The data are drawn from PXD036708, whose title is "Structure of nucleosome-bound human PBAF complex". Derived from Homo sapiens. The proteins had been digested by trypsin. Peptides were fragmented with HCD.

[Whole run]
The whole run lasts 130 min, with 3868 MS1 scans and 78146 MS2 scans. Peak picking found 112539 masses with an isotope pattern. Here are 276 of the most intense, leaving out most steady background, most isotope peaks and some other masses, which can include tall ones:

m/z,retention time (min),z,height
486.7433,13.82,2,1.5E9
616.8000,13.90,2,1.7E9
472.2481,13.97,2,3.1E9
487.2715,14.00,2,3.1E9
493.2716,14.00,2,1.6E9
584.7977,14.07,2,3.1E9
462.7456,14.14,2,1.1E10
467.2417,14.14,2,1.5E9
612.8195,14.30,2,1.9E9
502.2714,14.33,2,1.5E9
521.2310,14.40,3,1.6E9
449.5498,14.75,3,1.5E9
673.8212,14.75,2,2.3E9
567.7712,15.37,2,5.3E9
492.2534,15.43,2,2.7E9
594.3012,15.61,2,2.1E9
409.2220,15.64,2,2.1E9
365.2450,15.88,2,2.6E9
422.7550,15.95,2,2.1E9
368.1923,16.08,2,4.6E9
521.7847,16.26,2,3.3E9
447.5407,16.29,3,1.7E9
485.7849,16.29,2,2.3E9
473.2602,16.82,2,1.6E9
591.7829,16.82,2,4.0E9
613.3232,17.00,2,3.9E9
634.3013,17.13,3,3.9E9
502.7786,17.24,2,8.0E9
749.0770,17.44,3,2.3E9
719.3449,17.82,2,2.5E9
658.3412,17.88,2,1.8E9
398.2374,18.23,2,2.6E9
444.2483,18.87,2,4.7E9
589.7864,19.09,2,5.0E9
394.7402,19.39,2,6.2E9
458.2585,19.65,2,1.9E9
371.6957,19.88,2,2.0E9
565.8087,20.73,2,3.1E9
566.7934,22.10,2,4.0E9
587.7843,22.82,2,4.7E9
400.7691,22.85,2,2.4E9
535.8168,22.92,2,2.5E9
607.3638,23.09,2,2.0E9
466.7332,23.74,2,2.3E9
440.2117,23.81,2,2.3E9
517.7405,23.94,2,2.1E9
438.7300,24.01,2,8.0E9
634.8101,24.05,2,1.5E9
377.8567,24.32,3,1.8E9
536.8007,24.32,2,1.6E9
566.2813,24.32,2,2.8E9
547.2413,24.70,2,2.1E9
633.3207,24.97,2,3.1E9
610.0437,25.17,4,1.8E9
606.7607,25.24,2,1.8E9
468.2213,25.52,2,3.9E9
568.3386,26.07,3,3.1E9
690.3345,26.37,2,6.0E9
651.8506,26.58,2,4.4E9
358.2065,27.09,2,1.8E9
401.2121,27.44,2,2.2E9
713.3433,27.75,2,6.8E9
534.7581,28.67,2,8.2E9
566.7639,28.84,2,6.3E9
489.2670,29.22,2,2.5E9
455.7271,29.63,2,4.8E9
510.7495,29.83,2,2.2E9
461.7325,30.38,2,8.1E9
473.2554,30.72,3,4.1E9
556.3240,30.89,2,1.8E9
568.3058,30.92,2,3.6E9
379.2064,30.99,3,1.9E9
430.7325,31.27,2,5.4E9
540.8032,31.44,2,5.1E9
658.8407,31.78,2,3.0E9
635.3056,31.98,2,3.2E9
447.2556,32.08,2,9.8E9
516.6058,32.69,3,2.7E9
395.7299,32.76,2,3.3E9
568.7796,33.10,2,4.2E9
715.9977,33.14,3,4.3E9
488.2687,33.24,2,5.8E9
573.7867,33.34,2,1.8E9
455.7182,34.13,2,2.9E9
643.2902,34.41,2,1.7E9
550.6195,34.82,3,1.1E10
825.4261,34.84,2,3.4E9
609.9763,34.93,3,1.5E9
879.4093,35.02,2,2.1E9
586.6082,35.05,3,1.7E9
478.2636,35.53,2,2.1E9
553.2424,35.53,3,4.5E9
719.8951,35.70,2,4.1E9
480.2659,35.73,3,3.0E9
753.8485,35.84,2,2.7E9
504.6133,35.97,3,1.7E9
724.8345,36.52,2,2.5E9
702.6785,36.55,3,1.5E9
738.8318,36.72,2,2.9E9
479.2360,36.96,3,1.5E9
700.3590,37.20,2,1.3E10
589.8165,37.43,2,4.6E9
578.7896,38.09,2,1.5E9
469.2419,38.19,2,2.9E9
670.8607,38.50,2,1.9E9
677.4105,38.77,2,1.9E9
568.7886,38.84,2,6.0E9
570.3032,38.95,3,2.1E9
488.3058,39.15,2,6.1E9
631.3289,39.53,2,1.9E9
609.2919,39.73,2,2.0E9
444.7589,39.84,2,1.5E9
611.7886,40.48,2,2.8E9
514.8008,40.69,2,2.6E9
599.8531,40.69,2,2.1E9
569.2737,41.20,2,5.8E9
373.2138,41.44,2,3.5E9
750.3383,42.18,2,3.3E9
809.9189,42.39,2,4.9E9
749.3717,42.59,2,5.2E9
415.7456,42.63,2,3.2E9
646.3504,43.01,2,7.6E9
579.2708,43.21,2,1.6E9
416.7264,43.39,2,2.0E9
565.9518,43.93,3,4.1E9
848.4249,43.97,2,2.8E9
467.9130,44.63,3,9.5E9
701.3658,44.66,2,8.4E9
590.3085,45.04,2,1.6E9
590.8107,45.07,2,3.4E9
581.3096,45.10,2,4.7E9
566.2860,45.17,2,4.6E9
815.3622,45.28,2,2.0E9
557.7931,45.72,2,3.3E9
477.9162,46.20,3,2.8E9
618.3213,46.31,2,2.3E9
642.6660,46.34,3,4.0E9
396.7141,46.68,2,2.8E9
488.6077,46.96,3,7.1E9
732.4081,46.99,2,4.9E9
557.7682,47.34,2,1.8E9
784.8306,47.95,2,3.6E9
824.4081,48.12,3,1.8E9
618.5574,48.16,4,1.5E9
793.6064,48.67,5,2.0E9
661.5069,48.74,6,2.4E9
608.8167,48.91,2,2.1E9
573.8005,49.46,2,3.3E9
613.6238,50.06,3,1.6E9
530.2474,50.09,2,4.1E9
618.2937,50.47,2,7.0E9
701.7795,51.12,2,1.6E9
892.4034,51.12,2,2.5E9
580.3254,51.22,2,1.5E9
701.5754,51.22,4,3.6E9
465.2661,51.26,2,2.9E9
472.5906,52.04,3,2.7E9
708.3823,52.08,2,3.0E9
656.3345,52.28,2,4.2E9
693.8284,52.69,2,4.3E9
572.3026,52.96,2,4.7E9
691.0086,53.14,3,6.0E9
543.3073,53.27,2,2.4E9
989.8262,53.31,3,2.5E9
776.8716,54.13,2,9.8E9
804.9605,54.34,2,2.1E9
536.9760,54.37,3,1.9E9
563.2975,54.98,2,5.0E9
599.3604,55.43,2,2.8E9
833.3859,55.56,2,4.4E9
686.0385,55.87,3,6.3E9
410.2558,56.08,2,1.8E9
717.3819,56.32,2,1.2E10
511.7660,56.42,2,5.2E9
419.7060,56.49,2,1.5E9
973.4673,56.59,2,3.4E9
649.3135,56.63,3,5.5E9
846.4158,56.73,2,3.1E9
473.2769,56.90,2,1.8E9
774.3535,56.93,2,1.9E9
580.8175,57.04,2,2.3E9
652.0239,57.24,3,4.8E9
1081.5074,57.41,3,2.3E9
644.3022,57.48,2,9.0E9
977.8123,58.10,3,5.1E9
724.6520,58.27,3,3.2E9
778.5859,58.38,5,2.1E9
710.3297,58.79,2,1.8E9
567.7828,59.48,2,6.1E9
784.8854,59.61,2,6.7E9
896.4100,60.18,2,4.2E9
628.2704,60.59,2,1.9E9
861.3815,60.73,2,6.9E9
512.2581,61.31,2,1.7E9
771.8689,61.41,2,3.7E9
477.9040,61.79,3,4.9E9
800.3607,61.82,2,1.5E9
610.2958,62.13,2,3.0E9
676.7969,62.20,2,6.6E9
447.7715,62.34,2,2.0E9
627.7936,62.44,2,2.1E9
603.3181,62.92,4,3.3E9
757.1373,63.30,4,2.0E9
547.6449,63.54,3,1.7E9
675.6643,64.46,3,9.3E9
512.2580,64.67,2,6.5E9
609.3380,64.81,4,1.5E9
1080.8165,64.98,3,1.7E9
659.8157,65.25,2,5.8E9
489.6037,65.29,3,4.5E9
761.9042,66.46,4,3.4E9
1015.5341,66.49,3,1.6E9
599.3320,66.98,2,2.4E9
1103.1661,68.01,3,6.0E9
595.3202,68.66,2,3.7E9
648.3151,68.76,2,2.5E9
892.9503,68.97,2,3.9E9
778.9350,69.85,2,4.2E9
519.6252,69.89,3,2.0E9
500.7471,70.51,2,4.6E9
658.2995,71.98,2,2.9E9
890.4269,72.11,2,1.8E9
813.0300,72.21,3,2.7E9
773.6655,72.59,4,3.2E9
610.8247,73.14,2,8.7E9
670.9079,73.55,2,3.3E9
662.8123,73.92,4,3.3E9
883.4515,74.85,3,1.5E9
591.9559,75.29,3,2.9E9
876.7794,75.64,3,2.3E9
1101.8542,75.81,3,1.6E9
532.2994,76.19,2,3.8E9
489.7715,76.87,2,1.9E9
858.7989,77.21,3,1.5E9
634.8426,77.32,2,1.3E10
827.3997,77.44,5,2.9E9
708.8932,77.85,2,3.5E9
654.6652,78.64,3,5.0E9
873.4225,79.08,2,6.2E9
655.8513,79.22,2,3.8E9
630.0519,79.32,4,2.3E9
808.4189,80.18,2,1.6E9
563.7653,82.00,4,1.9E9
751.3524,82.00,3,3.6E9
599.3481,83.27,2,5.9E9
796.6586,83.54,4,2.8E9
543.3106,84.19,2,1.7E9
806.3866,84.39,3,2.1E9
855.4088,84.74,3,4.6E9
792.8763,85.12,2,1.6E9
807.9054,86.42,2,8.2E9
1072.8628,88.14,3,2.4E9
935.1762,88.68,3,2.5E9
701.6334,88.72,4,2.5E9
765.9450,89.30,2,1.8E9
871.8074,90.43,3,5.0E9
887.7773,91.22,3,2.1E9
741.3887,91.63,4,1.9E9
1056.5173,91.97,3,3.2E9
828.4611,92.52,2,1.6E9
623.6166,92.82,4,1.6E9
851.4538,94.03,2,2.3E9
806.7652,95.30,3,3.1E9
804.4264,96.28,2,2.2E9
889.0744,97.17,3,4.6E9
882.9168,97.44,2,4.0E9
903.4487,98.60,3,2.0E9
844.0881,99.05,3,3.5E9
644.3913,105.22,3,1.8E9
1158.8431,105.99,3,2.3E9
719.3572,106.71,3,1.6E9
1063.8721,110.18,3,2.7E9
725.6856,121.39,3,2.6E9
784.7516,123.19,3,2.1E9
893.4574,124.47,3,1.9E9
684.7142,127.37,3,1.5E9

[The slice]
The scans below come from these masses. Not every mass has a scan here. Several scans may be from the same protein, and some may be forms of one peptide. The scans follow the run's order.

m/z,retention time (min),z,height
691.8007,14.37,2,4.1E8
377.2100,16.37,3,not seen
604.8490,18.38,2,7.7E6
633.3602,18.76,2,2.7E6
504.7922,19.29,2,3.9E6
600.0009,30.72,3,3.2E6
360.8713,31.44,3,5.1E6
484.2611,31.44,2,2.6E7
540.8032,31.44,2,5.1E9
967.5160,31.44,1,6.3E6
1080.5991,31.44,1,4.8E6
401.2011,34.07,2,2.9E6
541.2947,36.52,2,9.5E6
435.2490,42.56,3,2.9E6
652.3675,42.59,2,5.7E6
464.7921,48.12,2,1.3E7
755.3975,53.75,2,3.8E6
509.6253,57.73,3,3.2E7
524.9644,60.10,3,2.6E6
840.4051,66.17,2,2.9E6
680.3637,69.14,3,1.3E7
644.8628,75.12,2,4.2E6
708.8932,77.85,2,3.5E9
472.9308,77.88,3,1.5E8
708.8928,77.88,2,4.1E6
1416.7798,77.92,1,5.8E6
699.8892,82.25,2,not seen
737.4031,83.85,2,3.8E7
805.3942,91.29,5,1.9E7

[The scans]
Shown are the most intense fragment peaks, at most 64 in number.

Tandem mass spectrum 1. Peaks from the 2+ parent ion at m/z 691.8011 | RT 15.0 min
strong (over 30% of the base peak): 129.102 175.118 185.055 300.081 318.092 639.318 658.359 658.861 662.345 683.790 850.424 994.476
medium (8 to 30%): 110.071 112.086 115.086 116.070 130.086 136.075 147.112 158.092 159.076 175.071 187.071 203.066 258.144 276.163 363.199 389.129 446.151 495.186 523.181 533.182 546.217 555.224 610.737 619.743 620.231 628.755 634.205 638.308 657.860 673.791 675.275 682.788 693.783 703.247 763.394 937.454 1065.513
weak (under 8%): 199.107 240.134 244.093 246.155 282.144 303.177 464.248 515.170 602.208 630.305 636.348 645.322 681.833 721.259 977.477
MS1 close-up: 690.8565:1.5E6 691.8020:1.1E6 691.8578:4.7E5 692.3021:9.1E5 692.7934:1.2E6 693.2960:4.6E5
Assigned peaks:
- y6, 662.35
- y10, 994.48
- y1, 175.12
- y8, 850.42
- b3, 318.09
- b2-H2O, 185.06
- b3-H2O, 300.08
- y7, 763.39
- y9, 937.45
- b2, 203.07
- a2, 175.07
- y1-NH3, 158.09
- b4, 389.13
- b5, 446.15
- y11, 1065.51
- b6, 533.18
- int(DA-CO), 159.08
- Imm-R-NH3, 112.09
- y3, 363.20
- int(DA), 187.07
- b8-H2O, 703.25
- y2, 276.16
- b6-H2O, 515.17
- y6-NH3, 645.32
- b8, 721.26
- int(DAG), 244.09
- b7-H2O, 602.21
- y4, 464.25
- int(TP), 199.11
Proposed peptide: DSDAGSSTPTTSTR, probability 0.99
From: SWI/SNF-related matrix-associated actin-dependent regulator of chromatin subfamily A member 4 (SMARCA4, P51532)

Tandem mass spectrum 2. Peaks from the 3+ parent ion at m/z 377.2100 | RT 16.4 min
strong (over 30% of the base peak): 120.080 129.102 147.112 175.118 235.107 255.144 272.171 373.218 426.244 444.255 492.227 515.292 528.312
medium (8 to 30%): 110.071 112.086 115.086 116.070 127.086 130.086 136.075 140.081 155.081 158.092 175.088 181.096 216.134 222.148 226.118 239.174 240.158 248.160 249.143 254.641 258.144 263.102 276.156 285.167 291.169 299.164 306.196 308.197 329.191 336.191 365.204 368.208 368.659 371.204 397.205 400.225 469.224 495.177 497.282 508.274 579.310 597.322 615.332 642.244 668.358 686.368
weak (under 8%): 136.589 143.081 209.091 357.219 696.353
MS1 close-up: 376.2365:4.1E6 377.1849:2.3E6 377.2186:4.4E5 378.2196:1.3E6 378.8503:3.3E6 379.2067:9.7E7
Assigned peaks:
- y2, 272.17
- y1, 175.12
- y4, 444.26
- y3, 373.22
- y2-NH3, 255.14
- y4-H2O, 426.24
- precursor-H2O³⁺, 371.20
- y1-NH3, 158.09
- b2-NH3²⁺, 127.09
- Imm-R-NH3, 112.09
- y2²⁺, 136.59
Proposed peptide: RLTWEATPR, probability 0.85
From: E3 ubiquitin-protein ligase SIAH2 (SIAH2, O43255) (or a close relative)

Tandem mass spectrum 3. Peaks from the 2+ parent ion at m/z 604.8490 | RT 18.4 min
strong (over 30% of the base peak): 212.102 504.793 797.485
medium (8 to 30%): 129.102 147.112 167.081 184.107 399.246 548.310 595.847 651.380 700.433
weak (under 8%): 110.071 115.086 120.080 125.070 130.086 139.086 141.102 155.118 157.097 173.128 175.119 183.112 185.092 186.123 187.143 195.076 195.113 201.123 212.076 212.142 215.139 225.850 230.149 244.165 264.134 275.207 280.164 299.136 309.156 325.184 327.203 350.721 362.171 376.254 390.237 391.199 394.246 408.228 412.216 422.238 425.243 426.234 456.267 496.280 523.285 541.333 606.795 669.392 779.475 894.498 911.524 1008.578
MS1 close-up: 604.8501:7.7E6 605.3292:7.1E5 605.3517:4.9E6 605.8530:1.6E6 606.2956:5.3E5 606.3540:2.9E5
Assigned peaks:
- y9²⁺, 504.79
- y7, 797.49
- int(PN), 212.10
- int(SP-H2O), 167.08
- y1-H2O, 129.10
- int(PN-CO), 184.11
- y7²⁺, 399.25
- y6, 700.43
- precursor-H2O²⁺, 595.85
- y1, 147.11
- int(PPNLTK), 651.38
- y10²⁺, 548.31
- a2, 173.13
- y9-NH3²⁺, 496.28
- y9, 1008.58
- int(PNP), 309.16
- y8, 911.52
- b2, 201.12
- int(PNL), 325.18
- int(LT-CO), 187.14
- y1-NH3, 130.09
- int(PPNL), 422.24
- b10-NH3²⁺, 523.29
- int(TK), 230.15
- y7-H2O, 779.48
- int(SP), 185.09
- y8-NH3, 894.50
- b4, 412.22
- y2, 275.21
- int(LT), 215.14
- int(SP-CO), 157.10
- b2-H2O, 183.11
- y6²⁺, 350.72
- int(PP), 195.11
- y3, 376.25
- y8²⁺, 456.27
- b3-H2O, 280.16
- int(PNLT), 426.23
- y7-H2O²⁺, 390.24
- int(SPN), 299.14
Proposed peptide: LSPNPPNLTKK, probability 0.99
From: SWI/SNF-related matrix-associated actin-dependent regulator of chromatin subfamily A member 4 (SMARCA4, P51532)

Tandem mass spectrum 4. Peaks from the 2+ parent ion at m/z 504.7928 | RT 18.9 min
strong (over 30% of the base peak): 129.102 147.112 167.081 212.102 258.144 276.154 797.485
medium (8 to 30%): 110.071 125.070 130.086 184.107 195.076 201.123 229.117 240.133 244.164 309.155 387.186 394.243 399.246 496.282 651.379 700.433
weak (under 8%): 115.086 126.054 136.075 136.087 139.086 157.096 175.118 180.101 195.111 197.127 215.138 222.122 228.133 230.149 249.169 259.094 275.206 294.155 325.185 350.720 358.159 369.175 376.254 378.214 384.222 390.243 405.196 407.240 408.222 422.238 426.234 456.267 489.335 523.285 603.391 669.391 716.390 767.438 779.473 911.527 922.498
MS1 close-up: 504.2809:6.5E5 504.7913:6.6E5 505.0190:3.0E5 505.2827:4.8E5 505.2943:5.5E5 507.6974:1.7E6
Against scan 3, the neutral mass is about 200.11 Da lighter. Shared peaks include scan 3's y2, y3, y6, y6²⁺, y7, y7²⁺, y8 and y8²⁺. Shifted by that mass: that scan's b4 to 212.10 (b2 here).
Assigned peaks:
- b2, 212.10
- y7, 797.49
- y1-H2O, 129.10
- y1, 147.11
- a2, 184.11
- y1-NH3, 130.09
- y7²⁺, 399.25
- y6, 700.43
- precursor-NH3²⁺, 496.28
- b3, 309.16
- int(PPNLTK), 651.38
- b2-NH3, 195.08
- int(PNL), 325.19
- int(LT), 215.14
- int(PPNL), 422.24
- y8, 911.53
- int(TK), 230.15
- y7-H2O, 779.47
- y8²⁺, 456.27
- int(PPNLT), 523.29
- y2, 275.21
- int(PP), 195.11
- y3, 376.25
- y7-H2O²⁺, 390.24
- int(PNLT), 426.23
- int(NL), 228.13
- y4, 489.34
- y6²⁺, 350.72
- int(LT-H2O), 197.13
Proposed peptide: PNPPNLTKK, probability 0.99
From: SWI/SNF-related matrix-associated actin-dependent regulator of chromatin subfamily A member 4 (SMARCA4, P51532)

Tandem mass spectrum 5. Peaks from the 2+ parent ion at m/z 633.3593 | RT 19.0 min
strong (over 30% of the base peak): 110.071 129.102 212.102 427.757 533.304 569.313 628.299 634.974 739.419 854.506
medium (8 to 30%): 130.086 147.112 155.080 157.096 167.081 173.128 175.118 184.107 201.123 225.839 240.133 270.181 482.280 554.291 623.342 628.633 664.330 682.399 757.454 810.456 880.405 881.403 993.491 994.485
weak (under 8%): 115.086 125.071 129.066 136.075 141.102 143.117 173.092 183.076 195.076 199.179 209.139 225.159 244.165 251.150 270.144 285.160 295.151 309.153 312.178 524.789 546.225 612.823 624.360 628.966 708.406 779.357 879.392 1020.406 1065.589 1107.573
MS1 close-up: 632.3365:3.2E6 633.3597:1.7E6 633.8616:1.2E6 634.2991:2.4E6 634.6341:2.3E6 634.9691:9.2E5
Assigned peaks:
- y1-H2O, 129.10
- y9²⁺, 533.30
- y7, 854.51
- y7²⁺, 427.76
- a3, 270.18
- y6, 757.45
- y1, 147.11
- y1-NH3, 130.09
- a2, 173.13
- b2, 201.12
- y9-NH3²⁺, 524.79
- precursor-H2O²⁺, 624.36
- int(PNP), 309.15
- int(PPNLTK[Carbamidomethyl]), 708.41
Proposed peptide: LSPNPPNLTK[Carbamidomethyl]K, probability 0.35
From: SWI/SNF-related matrix-associated actin-dependent regulator of chromatin subfamily A member 4 (SMARCA4, P51532), if the peptide is right

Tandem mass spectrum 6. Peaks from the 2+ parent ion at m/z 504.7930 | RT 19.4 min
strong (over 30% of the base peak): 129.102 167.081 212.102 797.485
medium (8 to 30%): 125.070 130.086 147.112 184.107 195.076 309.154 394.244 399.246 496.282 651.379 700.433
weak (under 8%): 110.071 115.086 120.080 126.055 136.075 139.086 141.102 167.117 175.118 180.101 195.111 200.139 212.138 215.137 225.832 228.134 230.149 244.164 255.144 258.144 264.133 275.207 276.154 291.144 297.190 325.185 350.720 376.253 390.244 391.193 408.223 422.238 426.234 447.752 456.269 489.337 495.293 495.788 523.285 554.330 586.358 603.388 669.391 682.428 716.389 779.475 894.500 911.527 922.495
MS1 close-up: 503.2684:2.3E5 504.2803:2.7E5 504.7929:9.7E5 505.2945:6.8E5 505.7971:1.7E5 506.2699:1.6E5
The same precursor as scan 4. Recurring here: scan 4's y3, y4, y6, y6²⁺, y7, y7²⁺, y8 and y8²⁺.
Assigned peaks:
- b2, 212.10
- y7, 797.49
- y1-H2O, 129.10
- a2, 184.11
- y7²⁺, 399.25
- y6, 700.43
- y1, 147.11
- int(PPNLTK), 651.38
- precursor-NH3²⁺, 496.28
- b3, 309.15
- y1-NH3, 130.09
- b2-NH3, 195.08
- int(PNL), 325.19
- int(PPNL), 422.24
- y8, 911.53
- int(TK), 230.15
- int(PPNLT), 523.29
- y7-H2O, 779.48
- y3, 376.25
- y2, 275.21
- y8²⁺, 456.27
- int(PNLT), 426.23
- int(NL), 228.13
- y7-H2O²⁺, 390.24
- precursor-H2O²⁺, 495.79
- int(PP), 195.11
- int(PNLTK), 554.33
- y4, 489.34
- y6²⁺, 350.72
- int(NL-CO), 200.14
- y8-NH3, 894.50
- int(PP-CO), 167.12
- b3-H2O, 291.14
- int(TK-H2O), 212.14
- y6-H2O, 682.43
- y8-NH3²⁺, 447.75
- int(LT), 215.14
- y5-NH3, 586.36
Proposed peptide: PNPPNLTKK, probability 0.99
From: SWI/SNF-related matrix-associated actin-dependent regulator of chromatin subfamily A member 4 (SMARCA4, P51532)

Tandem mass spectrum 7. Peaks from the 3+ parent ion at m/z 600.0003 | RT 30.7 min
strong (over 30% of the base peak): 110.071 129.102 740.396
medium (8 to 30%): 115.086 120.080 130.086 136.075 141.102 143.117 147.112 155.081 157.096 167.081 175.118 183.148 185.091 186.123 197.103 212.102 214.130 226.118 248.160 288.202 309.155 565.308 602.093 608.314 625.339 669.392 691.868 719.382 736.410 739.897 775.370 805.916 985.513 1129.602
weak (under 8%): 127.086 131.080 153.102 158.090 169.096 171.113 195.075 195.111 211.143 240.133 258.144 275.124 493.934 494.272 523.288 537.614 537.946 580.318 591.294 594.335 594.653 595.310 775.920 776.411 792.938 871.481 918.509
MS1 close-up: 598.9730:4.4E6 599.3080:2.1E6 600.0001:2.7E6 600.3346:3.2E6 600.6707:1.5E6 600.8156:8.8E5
Assigned peaks:
- y1-H2O, 129.10
- y1, 147.11
- b2-NH3, 197.10
- y1-NH3, 130.09
- y6, 669.39
- b2, 214.13
- b11²⁺, 565.31
- b6, 608.31
- b14²⁺, 719.38
- int(PNP), 309.16
- y2, 248.16
- b11, 1129.60
- b7, 736.41
- y15²⁺, 792.94
- y10-NH3²⁺, 523.29
- a6, 580.32
- b9, 918.51
- b15²⁺, 775.92
Proposed peptide: GRPPAEKLS[Dehydrated]PNPPNLTK, probability 0.85
From: SWI/SNF-related matrix-associated actin-dependent regulator of chromatin subfamily A member 4 (SMARCA4, P51532)

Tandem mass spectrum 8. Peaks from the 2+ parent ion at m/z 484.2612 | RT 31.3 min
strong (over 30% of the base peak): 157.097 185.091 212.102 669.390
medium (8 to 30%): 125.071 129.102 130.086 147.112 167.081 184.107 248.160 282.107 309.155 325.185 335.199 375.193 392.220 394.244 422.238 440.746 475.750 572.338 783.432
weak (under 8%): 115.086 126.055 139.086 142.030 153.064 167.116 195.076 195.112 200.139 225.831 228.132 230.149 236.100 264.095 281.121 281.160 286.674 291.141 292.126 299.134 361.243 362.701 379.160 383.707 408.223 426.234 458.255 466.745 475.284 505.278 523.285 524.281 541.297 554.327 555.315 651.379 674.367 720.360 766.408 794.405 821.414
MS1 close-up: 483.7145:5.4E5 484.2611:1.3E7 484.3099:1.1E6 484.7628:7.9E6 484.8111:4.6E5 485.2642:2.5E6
Relative to scan 7, this peptide measures about 830.47 Da lighter. The peaks in common include scan 7's y1, y2 and y6. Shifted by that mass: that scan's b11 to 299.13 (b3 here).
Assigned peaks:
- y6, 669.39
- a2, 157.10
- int(PN), 212.10
- b2, 185.09
- y5, 572.34
- y7, 783.43
- y8²⁺, 440.75
- int(PN-CO), 184.11
- y1, 147.11
- int(PNP), 309.16
- b2-H2O, 167.08
- y7²⁺, 392.22
- precursor-NH3²⁺, 475.75
- y1-H2O, 129.10
- y2, 248.16
- y6²⁺, 335.20
- y1-NH3, 130.09
- b3-NH3, 282.11
- int(PPNL), 422.24
- int(PNL), 325.19
- y7-NH3²⁺, 383.71
- b3, 299.13
- y6-H2O, 651.38
- int(PPNLT), 523.29
- b3-H2O, 281.12
- y4, 475.28
- y3, 361.24
- y7-NH3, 766.41
- int(PNLT), 426.23
- b4-NH3, 379.16
- int(PP), 195.11
- b7, 720.36
- y2-H2O, 230.15
- int(NL-CO), 200.14
- y5²⁺, 286.67
- b8, 821.41
- int(NL), 228.13
- y5-H2O, 554.33
- y5-NH3, 555.32
- y4-NH3, 458.26
- int(PP-CO), 167.12
Proposed peptide: SPNPPNLTK, probability 0.99
From: SWI/SNF-related matrix-associated actin-dependent regulator of chromatin subfamily A member 4 (SMARCA4, P51532)

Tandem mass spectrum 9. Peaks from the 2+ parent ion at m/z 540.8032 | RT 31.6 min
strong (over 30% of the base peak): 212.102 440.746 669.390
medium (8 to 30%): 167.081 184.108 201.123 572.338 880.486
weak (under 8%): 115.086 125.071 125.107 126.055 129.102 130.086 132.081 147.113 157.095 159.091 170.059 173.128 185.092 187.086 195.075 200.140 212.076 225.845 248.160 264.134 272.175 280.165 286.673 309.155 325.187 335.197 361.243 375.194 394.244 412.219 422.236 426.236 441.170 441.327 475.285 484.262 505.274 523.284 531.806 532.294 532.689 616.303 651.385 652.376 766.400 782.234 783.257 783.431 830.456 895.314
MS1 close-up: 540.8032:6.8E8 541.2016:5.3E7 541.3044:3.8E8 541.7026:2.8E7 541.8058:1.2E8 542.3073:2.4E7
Against scan 8, the neutral mass is about 113.08 Da heavier. The two peak together, so the shorter may have broken off the longer in the ion source. The peaks in common include that scan's y3, y4, y5, y5²⁺, y6, y6²⁺, y7 and y8²⁺. Shifted by that mass: scan 8's b3 to 412.22 (b4 here).
Assigned peaks:
- y8²⁺, 440.75
- y6, 669.39
- int(PN), 212.10
- int(SP-H2O), 167.08
- y8, 880.49
- y5, 572.34
- int(PN-CO), 184.11
- b2, 201.12
- a2, 173.13
- y7, 783.43
- int(PNP), 309.16
- y9²⁺, 484.26
- int(PPNL), 422.24
- y6²⁺, 335.20
- y1, 147.11
- int(PNL), 325.19
- y2, 248.16
- precursor-NH3²⁺, 532.29
- y1-H2O, 129.10
- y6-H2O, 651.39
- y1-NH3, 130.09
- int(PPNLT), 523.28
- int(SP-CO), 157.10
- b4, 412.22
- y3, 361.24
- y4, 475.29
- y7-NH3, 766.40
- b3-H2O, 280.17
- int(SP), 185.09
- y5²⁺, 286.67
- int(PNLT), 426.24
Proposed peptide: LSPNPPNLTK, probability 0.99
From: SWI/SNF-related matrix-associated actin-dependent regulator of chromatin subfamily A member 4 (SMARCA4, P51532)

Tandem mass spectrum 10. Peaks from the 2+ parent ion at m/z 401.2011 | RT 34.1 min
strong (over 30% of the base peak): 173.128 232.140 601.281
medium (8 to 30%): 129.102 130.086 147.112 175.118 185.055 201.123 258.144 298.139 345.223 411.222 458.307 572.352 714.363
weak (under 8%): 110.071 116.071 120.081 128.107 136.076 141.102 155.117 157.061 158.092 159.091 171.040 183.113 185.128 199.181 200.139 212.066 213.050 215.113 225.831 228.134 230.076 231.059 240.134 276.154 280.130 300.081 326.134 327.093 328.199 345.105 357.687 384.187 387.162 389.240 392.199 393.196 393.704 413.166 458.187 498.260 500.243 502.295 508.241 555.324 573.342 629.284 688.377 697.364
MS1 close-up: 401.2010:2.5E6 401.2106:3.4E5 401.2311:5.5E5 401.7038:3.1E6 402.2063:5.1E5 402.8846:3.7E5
Assigned peaks:
- a2, 173.13
- y5, 601.28
- y1-H2O, 129.10
- y1, 147.11
- y6, 714.36
- y1-NH3, 130.09
- b2, 201.12
- int(N[Ammonia-loss]D-CO), 185.06
- b3, 298.14
- y2-H2O, 258.14
- int(LN[Ammonia-loss]D), 326.13
- y2, 276.15
- int(N[Ammonia-loss]D), 213.05
- b3-H2O, 280.13
- b2-H2O, 183.11
- b5-H2O, 508.24
- y6²⁺, 357.69
- b4, 413.17
- precursor-H2O²⁺, 392.20
- y3, 389.24
Proposed peptide: SLN[Ammonia-loss]DLEK, probability 0.75
From: SWI/SNF-related matrix-associated actin-dependent regulator of chromatin subfamily A member 4 (SMARCA4, P51532), if the peptide is right

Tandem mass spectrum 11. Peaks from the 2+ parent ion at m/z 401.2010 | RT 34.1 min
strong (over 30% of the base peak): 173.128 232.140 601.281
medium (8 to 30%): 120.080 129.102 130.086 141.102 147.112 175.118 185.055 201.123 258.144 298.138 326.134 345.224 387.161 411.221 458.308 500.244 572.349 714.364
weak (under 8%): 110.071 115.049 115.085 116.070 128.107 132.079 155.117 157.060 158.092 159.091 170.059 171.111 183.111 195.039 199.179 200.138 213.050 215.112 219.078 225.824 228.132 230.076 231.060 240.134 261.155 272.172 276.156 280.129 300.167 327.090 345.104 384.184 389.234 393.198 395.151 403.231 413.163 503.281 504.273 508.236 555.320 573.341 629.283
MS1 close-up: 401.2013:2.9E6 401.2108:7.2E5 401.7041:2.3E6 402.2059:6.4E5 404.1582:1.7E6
Assigned peaks:
- a2, 173.13
- y5, 601.28
- y1-H2O, 129.10
- y1, 147.11
- y6, 714.36
- b2, 201.12
- y1-NH3, 130.09
- int(N[Ammonia-loss]D-CO), 185.06
- b3, 298.14
- y2-H2O, 258.14
- int(LN[Ammonia-loss]D), 326.13
- y2, 276.16
- int(N[Ammonia-loss]D), 213.05
- b3-H2O, 280.13
- b2-H2O, 183.11
- b4, 413.16
- b5-H2O, 508.24
- y3, 389.23
- b4-H2O, 395.15
Proposed peptide: SLN[Ammonia-loss]DLEK, probability 0.75
From: SWI/SNF-related matrix-associated actin-dependent regulator of chromatin subfamily A member 4 (SMARCA4, P51532), if the peptide is right

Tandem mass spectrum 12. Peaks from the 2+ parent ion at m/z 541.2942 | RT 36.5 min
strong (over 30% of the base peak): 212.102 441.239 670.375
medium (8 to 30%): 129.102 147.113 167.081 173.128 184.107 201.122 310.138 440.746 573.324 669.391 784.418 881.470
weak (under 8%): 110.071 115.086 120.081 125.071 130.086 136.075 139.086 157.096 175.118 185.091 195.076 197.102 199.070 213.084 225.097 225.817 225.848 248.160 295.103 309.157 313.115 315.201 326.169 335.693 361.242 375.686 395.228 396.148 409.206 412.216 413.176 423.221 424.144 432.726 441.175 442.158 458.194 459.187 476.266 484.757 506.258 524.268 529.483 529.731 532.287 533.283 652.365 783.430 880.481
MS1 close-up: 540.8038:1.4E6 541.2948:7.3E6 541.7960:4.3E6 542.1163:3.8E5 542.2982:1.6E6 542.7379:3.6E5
Against scan 9, this peptide measures about 0.98 Da heavier. The peaks in common include that scan's b2, b4, y1, y2 and y3. Moved by the same mass, divided by the ion's charge: that scan's y4 to 476.27, y5 to 573.32, y6 to 670.38, y6²⁺ to 335.69, y7 to 784.42.
Assigned peaks:
- y8²⁺, 441.24
- y6, 670.38
- int(PN), 212.10
- int(SP-H2O), 167.08
- int(PN-CO), 184.11
- y5, 573.32
- a2, 173.13
- y1-H2O, 129.10
- b2, 201.12
- y8, 881.47
- y1, 147.11
- y7, 784.42
- int(PPN[Deamidated]), 310.14
- y6-H2O, 652.37
- y3, 361.24
- y2, 248.16
- y9²⁺, 484.76
- y6²⁺, 335.69
- y1-NH3, 130.09
- int(PPN[Deamidated]L), 423.22
- precursor-H2O²⁺, 532.29
- int(PN[Deamidated]L), 326.17
- int(SP), 185.09
- int(PPN[Deamidated]LT), 524.27
- y8-NH3²⁺, 432.73
- y4, 476.27
- int(SP-CO), 157.10
- b4, 412.22
- int(PNP), 309.16
Proposed peptide: LSPNPPN[Deamidated]LTK, probability 0.99
From: SWI/SNF-related matrix-associated actin-dependent regulator of chromatin subfamily A member 4 (SMARCA4, P51532)

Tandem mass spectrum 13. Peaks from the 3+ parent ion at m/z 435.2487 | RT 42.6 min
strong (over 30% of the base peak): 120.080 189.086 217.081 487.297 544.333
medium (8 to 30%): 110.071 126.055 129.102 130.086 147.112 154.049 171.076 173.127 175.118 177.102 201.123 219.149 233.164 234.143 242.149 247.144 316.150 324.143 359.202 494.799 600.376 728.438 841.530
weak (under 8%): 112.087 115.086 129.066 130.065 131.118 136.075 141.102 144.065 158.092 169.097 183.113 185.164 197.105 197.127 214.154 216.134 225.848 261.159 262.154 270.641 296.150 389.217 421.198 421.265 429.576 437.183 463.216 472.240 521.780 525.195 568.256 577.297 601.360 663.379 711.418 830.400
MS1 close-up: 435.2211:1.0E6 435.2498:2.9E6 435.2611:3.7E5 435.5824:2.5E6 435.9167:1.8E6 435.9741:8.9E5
Assigned peaks:
- Imm-F, 120.08
- b2, 217.08
- a2, 189.09
- y9²⁺, 544.33
- y4, 487.30
- y8²⁺, 494.80
- y1-H2O, 129.10
- y6, 728.44
- y5, 600.38
- int(VF-CO), 219.15
- int(FI-CO), 233.16
- int(VF), 247.14
- y1, 147.11
- b3, 316.15
- y1-NH3, 130.09
- int(IQ), 242.15
- y7, 841.53
- y7²⁺, 421.27
- int(IQ-CO), 214.15
- precursor-NH3³⁺, 429.58
- y6-NH3, 711.42
- Imm-R-NH3, 112.09
- int(FIQ), 389.22
- int(FI), 261.16
- b4, 463.22
Proposed peptide: SEVFIQLPSRK, probability 0.98
From: SWI/SNF-related matrix-associated actin-dependent regulator of chromatin subfamily A member 4 (SMARCA4, P51532) (or a close relative)

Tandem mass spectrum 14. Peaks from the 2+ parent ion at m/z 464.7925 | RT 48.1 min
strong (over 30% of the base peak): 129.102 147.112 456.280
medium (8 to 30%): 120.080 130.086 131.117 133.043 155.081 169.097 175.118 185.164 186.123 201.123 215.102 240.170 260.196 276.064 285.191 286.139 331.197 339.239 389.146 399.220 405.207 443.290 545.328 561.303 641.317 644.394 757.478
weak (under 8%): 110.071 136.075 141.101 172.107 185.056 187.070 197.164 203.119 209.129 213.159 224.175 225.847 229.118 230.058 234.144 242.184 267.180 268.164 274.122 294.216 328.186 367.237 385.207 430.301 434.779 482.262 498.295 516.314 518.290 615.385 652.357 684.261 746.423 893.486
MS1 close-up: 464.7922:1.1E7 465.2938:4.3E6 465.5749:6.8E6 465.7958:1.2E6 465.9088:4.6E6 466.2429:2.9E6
Assigned peaks:
- precursor-NH3²⁺, 456.28
- y1-H2O, 129.10
- y1, 147.11
- y1-NH3, 130.09
- int(VDA), 286.14
- y6, 644.39
- y7, 757.48
- y2, 260.20
- y5, 545.33
- int(IVDA), 399.22
- b2, 285.19
- y4, 430.30
- b1, 172.11
- b2-NH3, 268.16
- int(VDAV), 385.21
- int(IVD), 328.19
- y2-H2O, 242.18
- b2-H2O, 267.18
- b4-NH3, 482.26
Proposed peptide: [Carbamyl]-KIVDAVIK, probability 0.90
From: SWI/SNF-related matrix-associated actin-dependent regulator of chromatin subfamily A member 4 (SMARCA4, P51532)

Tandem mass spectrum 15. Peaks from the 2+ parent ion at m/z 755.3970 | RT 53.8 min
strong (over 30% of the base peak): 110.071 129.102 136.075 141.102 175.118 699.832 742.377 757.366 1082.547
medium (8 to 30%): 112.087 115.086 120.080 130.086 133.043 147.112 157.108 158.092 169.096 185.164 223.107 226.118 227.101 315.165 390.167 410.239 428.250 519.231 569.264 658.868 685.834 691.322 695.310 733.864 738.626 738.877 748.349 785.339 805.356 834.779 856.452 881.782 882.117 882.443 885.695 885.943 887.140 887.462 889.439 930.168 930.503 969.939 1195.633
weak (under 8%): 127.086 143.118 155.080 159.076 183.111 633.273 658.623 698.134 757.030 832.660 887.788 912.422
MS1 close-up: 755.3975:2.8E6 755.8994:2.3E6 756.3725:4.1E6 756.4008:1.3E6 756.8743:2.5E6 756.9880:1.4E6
Assigned peaks:
- Imm-Y, 136.08
- y8, 1082.55
- y1, 175.12
- Imm-R-NH3, 112.09
- y9, 1195.63
- y1-H2O, 157.11
- b3, 428.25
- y1-NH3, 158.09
- b2, 315.17
- b3-H2O, 410.24
- y6, 856.45
- int(PEY), 390.17
Proposed peptide: KE[Carbamidomethyl]LPEYYELIR, probability 0.30 or K[Carbamidomethyl]ELPEYYELIR, probability 0.10
The fragments leave the site open.
From: SWI/SNF-related matrix-associated actin-dependent regulator of chromatin subfamily A member 4 (SMARCA4, P51532) (or a close relative), if the peptide is right

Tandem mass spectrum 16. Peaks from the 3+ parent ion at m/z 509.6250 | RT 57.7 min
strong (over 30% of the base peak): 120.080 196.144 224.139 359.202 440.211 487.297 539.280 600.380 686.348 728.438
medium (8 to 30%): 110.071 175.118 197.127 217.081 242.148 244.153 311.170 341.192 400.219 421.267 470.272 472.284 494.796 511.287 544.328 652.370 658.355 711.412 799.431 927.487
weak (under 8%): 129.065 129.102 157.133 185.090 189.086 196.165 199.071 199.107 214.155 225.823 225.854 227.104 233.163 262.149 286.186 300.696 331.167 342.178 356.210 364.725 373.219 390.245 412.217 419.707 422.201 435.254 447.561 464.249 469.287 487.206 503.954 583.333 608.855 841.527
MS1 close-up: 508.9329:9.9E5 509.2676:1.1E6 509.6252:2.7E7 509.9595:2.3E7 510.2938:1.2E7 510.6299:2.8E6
Relative to scan 13, the neutral mass is about 223.13 Da heavier. The peaks in common include that scan's y4, y5, y6, y7, y7²⁺, y8²⁺ and y9²⁺. Moved by the same mass: scan 13's b2 to 440.21 (b4 here), b3 to 539.28 (b5 here), b4 to 686.35 (b6 here).
Assigned peaks:
- y4, 487.30
- Imm-F, 120.08
- b6, 686.35
- b5, 539.28
- b4, 440.21
- y6, 728.44
- y5, 600.38
- b2-H2O, 224.14
- b8, 927.49
- b7, 799.43
- a5, 511.29
- y8²⁺, 494.80
- y4²⁺, 244.15
- b3, 311.17
- y4-NH3, 470.27
- y6-NH3, 711.41
- y9²⁺, 544.33
- b2, 242.15
- y7²⁺, 421.27
- a6, 658.36
- int(PSR), 341.19
- y1-H2O, 129.10
- y7, 841.53
- b4-H2O, 422.20
- a2, 214.16
- a4, 412.22
- y10²⁺, 608.86
- precursor-NH3³⁺, 503.95
- y3, 390.25
- y3-NH3, 373.22
- y2-NH3, 286.19
- y6-NH3²⁺, 356.21
- int(PS), 185.09
- int(S[Dehydrated]E), 199.07
- y4-H2O, 469.29
- y5²⁺, 300.70
- y6²⁺, 364.73
Proposed peptide: QLS[Dehydrated]EVFIQLPSRK, probability 0.80 or QLSE[Dehydrated]VFIQLPSRK, probability 0.05
The fragments leave the site open.
From: SWI/SNF-related matrix-associated actin-dependent regulator of chromatin subfamily A member 4 (SMARCA4, P51532) (or a close relative)

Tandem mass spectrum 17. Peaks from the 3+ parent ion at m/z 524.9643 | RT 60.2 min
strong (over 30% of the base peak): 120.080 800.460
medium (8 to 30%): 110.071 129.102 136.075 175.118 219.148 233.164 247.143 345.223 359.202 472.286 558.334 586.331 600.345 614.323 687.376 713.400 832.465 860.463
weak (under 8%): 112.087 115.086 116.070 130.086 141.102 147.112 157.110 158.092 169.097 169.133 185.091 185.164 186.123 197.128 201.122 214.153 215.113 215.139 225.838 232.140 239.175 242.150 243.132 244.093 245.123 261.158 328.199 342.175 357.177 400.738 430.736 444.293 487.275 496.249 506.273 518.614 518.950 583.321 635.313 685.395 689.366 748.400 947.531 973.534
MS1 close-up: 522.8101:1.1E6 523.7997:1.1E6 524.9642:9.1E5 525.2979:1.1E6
Assigned peaks:
- Imm-F, 120.08
- int(VF-CO), 219.15
- y5, 600.35
- b7, 860.46
- b5, 614.32
- int(VF), 247.14
- y3, 359.20
- y1, 175.12
- y4, 472.29
- int(FI-CO), 233.16
- a7, 832.47
- a5, 586.33
- y3-NH3, 342.18
- y1-NH3, 158.09
- int(QL), 242.15
- b7²⁺, 430.74
- int(PS), 185.09
- int(LS), 201.12
- y5-NH3, 583.32
- Imm-R-NH3, 112.09
- int(FI), 261.16
- y2-NH3, 245.12
- int(QL-CO), 214.15
- b8²⁺, 487.28
Proposed peptide: RQLSEVFIQLPSR, probability 0.99
From: SWI/SNF-related matrix-associated actin-dependent regulator of chromatin subfamily A member 4 (SMARCA4, P51532) (or a close relative)

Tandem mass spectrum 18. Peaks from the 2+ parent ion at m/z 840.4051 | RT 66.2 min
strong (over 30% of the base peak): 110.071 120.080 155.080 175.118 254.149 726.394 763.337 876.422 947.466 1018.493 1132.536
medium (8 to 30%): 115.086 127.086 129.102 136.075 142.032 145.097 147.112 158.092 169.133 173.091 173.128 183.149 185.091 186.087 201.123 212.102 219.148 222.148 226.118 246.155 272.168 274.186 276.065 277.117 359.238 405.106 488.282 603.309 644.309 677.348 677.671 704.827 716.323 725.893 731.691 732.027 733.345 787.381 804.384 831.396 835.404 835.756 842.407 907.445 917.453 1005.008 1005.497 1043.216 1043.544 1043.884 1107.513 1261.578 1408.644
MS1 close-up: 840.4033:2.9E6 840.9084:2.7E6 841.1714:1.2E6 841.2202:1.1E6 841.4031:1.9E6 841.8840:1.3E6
Assigned peaks:
- y8, 947.47
- Imm-F, 120.08
- y6, 763.34
- y7, 876.42
- y1, 175.12
- b3-H2O, 254.15
- y10, 1132.54
- b2-H2O, 155.08
- y9, 1018.49
- y11, 1261.58
- precursor-H2O²⁺, 831.40
- y4, 488.28
- y12, 1408.64
- y2, 246.16
- b2, 173.09
- y12²⁺, 704.83
- b8, 804.38
- b7, 733.35
- y1-NH3, 158.09
- int(FE), 277.12
- int(C[Carbamidomethyl]DE), 405.11
- b7-NH3, 716.32
- int(TV), 201.12
- y3, 359.24
- int(NA), 186.09
- y5, 603.31
- int(C[Carbamidomethyl]D), 276.07
- a2, 145.10
- int(TV-CO), 173.13
Proposed peptide: ATVFENAAIC[Carbamidomethyl]DEIAR, probability 0.99
From: Transforming growth factor beta regulator 1 (TBRG1, Q3YBR2)

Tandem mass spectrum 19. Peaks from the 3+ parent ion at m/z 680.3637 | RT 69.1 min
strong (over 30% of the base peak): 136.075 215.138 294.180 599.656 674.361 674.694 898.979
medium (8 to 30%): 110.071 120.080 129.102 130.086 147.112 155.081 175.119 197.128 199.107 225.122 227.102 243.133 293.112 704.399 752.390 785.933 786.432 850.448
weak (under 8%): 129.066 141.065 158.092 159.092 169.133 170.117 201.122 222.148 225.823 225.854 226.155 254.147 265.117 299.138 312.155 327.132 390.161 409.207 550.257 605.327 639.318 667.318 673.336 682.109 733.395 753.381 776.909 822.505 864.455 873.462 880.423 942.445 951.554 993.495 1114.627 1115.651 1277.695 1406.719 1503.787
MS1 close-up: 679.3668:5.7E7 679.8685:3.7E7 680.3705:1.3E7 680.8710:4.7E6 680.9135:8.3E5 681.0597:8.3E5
Assigned peaks:
- y14³⁺, 599.66
- a2, 215.14
- y14²⁺, 898.98
- Imm-Y, 136.08
- precursor-NH3³⁺, 674.69
- y2, 294.18
- precursor-H2O³⁺, 674.36
- int(PE), 227.10
- y1-H2O, 129.10
- int(PE-CO), 199.11
- Imm-F, 120.08
- y1, 147.11
- int(PV), 197.13
- y12²⁺ M+1, 786.43
- y13²⁺, 850.45
- b2, 243.13
- y12²⁺, 785.93
- y1-NH3, 130.09
- y11²⁺, 704.40
- int(EY), 293.11
- b2-H2O, 225.12
- int(EY-CO), 265.12
- b14-H2O²⁺, 864.46
- int(YY-CO), 299.14
- int(PVD), 312.16
- int(PV-CO), 169.13
- y5, 605.33
- y3, 409.21
- b14²⁺, 873.46
- int(KP), 226.16
- int(YY), 327.13
Proposed peptide: ELPEYYELIRKPVDFK, probability 0.99
From: SWI/SNF-related matrix-associated actin-dependent regulator of chromatin subfamily A member 4 (SMARCA4, P51532) (or a close relative)

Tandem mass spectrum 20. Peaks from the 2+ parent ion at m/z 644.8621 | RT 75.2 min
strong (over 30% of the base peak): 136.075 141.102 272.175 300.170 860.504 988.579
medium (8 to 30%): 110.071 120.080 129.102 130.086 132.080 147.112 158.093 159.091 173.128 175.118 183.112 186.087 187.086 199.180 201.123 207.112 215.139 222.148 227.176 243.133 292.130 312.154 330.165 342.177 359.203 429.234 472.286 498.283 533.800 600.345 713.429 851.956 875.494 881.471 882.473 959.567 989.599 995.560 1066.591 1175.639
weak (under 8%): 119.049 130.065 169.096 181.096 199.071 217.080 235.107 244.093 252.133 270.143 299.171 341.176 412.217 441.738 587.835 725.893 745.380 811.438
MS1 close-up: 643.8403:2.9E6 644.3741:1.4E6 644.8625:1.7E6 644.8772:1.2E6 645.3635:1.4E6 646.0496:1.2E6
Compared with scan 17, this peptide measures about 284.16 Da lighter. The peaks in common include scan 17's y1, y3, y4 and y5. Shifted by that mass: scan 17's b5 to 330.17 (b3 here).
Assigned peaks:
- y7, 860.50
- Imm-F, 120.08
- y6, 713.43
- y5, 600.35
- b3-H2O, 312.15
- b2, 201.12
- y3, 359.20
- b2-H2O, 183.11
- y1, 175.12
- y1-NH3, 158.09
- b3, 330.17
- y4, 472.29
- y8, 959.57
- y3-NH3, 342.18
- a2, 173.13
- y10, 1175.64
- b4, 429.23
Proposed peptide: LSEVFIQLPSR, probability 0.99
From: SWI/SNF-related matrix-associated actin-dependent regulator of chromatin subfamily A member 4 (SMARCA4, P51532) (or a close relative)

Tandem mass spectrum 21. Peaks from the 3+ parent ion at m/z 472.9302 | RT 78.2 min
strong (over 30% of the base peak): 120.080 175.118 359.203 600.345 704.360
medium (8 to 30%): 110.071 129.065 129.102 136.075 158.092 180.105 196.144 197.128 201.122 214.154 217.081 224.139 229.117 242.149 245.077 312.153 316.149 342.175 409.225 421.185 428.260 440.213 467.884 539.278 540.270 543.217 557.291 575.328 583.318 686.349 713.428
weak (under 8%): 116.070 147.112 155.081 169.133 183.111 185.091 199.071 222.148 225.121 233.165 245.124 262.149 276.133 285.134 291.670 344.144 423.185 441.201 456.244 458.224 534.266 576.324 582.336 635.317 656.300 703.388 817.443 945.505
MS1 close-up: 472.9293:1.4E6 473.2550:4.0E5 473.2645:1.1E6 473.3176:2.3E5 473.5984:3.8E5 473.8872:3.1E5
Against scan 20, this peptide measures about 128.06 Da heavier. The peaks in common include scan 20's y1, y3, y5 and y6. Moved by the same mass: that scan's b3 to 458.22 (b4 here), b4 to 557.29 (b5 here).
Assigned peaks:
- Imm-F, 120.08
- y3, 359.20
- y5, 600.35
- y1, 175.12
- b6, 704.36
- b2, 242.15
- int(LS), 201.12
- b6-H2O, 686.35
- y5-NH3, 583.32
- b5, 557.29
- a2, 214.15
- int(SE), 217.08
- y3-NH3, 342.18
- y3²⁺, 180.11
- int(EV), 229.12
- y6, 713.43
- b5-H2O, 539.28
- b4-H2O, 440.21
- y1-NH3, 158.09
- b3-NH3, 312.15
- int(SEV), 316.15
- b5-NH3, 540.27
- b2-H2O, 224.14
- b8, 945.51
- y2, 262.15
- int(SE-H2O), 199.07
- b4, 458.22
- y5-H2O²⁺, 291.67
- y2-NH3, 245.12
- b4-NH3, 441.20
- int(PS), 185.09
- b2-NH3, 225.12
- int(LS-H2O), 183.11
- b7, 817.44
- y5-H2O, 582.34
Proposed peptide: QLSEVFIQLPSR, probability 0.99
From: SWI/SNF-related matrix-associated actin-dependent regulator of chromatin subfamily A member 4 (SMARCA4, P51532) (or a close relative)

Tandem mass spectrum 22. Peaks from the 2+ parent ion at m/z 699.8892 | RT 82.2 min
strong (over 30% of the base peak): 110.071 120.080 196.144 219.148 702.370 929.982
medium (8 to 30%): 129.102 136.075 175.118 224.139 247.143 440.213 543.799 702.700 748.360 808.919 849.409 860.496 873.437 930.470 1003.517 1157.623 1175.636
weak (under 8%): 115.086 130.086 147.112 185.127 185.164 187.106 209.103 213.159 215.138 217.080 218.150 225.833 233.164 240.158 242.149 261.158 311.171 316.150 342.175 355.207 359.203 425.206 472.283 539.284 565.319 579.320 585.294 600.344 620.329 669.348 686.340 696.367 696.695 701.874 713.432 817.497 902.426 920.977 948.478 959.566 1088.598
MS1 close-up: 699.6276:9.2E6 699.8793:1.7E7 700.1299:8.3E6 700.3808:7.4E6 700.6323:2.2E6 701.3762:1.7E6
Relative to scan 21, the neutral mass is about 18.00 Da lighter. The peaks in common include that scan's b2, y1, y3, y5 and y6. Moved by the same mass: scan 21's b4 to 440.21, b5 to 539.28, b6 to 686.34.
Assigned peaks:
- Imm-F, 120.08
- b2-H2O, 224.14
- y1, 175.12
- b4, 440.21
- y7, 860.50
- y10, 1157.62
- b3, 311.17
- b5, 539.28
- y3, 359.20
- y3-NH3, 342.18
- y10²⁺, 579.32
- y8, 959.57
- b6, 686.34
- y6, 713.43
- y9, 1088.60
- y5, 600.34
- y4, 472.28
- b2, 242.15
Proposed peptide: QLS[Dehydrated]EVFIQLPSR, probability 0.80
From: SWI/SNF-related matrix-associated actin-dependent regulator of chromatin subfamily A member 4 (SMARCA4, P51532) (or a close relative), if the peptide is right

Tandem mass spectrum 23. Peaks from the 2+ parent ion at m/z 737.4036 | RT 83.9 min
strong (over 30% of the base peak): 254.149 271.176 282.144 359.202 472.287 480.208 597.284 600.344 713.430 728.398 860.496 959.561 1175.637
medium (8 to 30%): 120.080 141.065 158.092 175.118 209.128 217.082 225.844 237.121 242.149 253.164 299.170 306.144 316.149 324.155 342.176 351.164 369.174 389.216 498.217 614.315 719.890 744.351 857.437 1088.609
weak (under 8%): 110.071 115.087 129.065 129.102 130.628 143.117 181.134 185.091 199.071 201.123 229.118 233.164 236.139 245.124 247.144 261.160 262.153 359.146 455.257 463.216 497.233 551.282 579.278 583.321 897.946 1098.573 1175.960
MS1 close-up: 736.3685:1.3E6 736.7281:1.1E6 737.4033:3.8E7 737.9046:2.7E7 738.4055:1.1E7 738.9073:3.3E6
Assigned peaks: no assignments
Proposed peptide: no peptide assigned

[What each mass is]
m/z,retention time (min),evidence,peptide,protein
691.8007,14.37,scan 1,DSDAGSSTPTTSTR,SMARCA4
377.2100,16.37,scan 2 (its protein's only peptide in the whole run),RLTWEATPR,SIAH2 (or a close relative) (rests on one peptide)
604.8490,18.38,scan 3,LSPNPPNLTKK,SMARCA4
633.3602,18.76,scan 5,LSPNPPNLTK[Carbamidomethyl]K (only a guess),"SMARCA4, if the peptide is right"
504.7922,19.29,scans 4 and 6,PNPPNLTKK,SMARCA4
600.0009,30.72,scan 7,GRPPAEKLS[Dehydrated]PNPPNLTK,SMARCA4
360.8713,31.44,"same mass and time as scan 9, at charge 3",LSPNPPNLTK,SMARCA4
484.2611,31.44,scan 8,SPNPPNLTK,SMARCA4
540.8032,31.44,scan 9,LSPNPPNLTK,SMARCA4
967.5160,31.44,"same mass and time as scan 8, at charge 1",SPNPPNLTK,SMARCA4
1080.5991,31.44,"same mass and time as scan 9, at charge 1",LSPNPPNLTK,SMARCA4
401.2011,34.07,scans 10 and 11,SLN[Ammonia-loss]DLEK (uncertain),"SMARCA4, if the peptide is right"
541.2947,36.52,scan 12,LSPNPPN[Deamidated]LTK,SMARCA4
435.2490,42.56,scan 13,SEVFIQLPSRK,SMARCA4 (or a close relative)
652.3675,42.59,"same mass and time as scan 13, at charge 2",SEVFIQLPSRK,SMARCA4 (or a close relative)
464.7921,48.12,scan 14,[Carbamyl]-KIVDAVIK,SMARCA4
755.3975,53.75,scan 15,KE[Carbamidomethyl]LPEYYELIR (only a guess),"SMARCA4 (or a close relative), if the peptide is right"
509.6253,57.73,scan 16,QLS[Dehydrated]EVFIQLPSRK (site uncertain),SMARCA4 (or a close relative)
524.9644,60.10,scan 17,RQLSEVFIQLPSR,SMARCA4 (or a close relative)
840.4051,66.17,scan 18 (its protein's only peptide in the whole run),ATVFENAAIC[Carbamidomethyl]DEIAR,TBRG1 (rests on one peptide)
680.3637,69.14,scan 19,ELPEYYELIRKPVDFK,SMARCA4 (or a close relative)
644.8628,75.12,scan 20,LSEVFIQLPSR,SMARCA4 (or a close relative)
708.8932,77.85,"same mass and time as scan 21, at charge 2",QLSEVFIQLPSR,SMARCA4 (or a close relative)
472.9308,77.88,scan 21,QLSEVFIQLPSR,SMARCA4 (or a close relative)
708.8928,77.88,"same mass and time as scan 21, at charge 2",QLSEVFIQLPSR,SMARCA4 (or a close relative)
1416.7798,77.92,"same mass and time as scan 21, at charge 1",QLSEVFIQLPSR,SMARCA4 (or a close relative)
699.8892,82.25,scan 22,QLS[Dehydrated]EVFIQLPSR (uncertain),"SMARCA4 (or a close relative), if the peptide is right"
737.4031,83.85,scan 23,no label,-
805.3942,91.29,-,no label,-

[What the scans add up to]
- Scans 1, 3, 4, 6, 7, 8, 9, 12, 13, 14, 16, 17, 19, 20 and 21: 13 peptides of SWI/SNF-related matrix-associated actin-dependent regulator of chromatin subfamily A member 4 (SMARCA4, P51532). These scans cover residues 1416-1429, 1444-1461, 1464-1471 and 1479-1508 of its 1647 residues. 6 of the peptides could also come from a close relative. Scans 5, 10, 11, 15 and 22 may belong here too.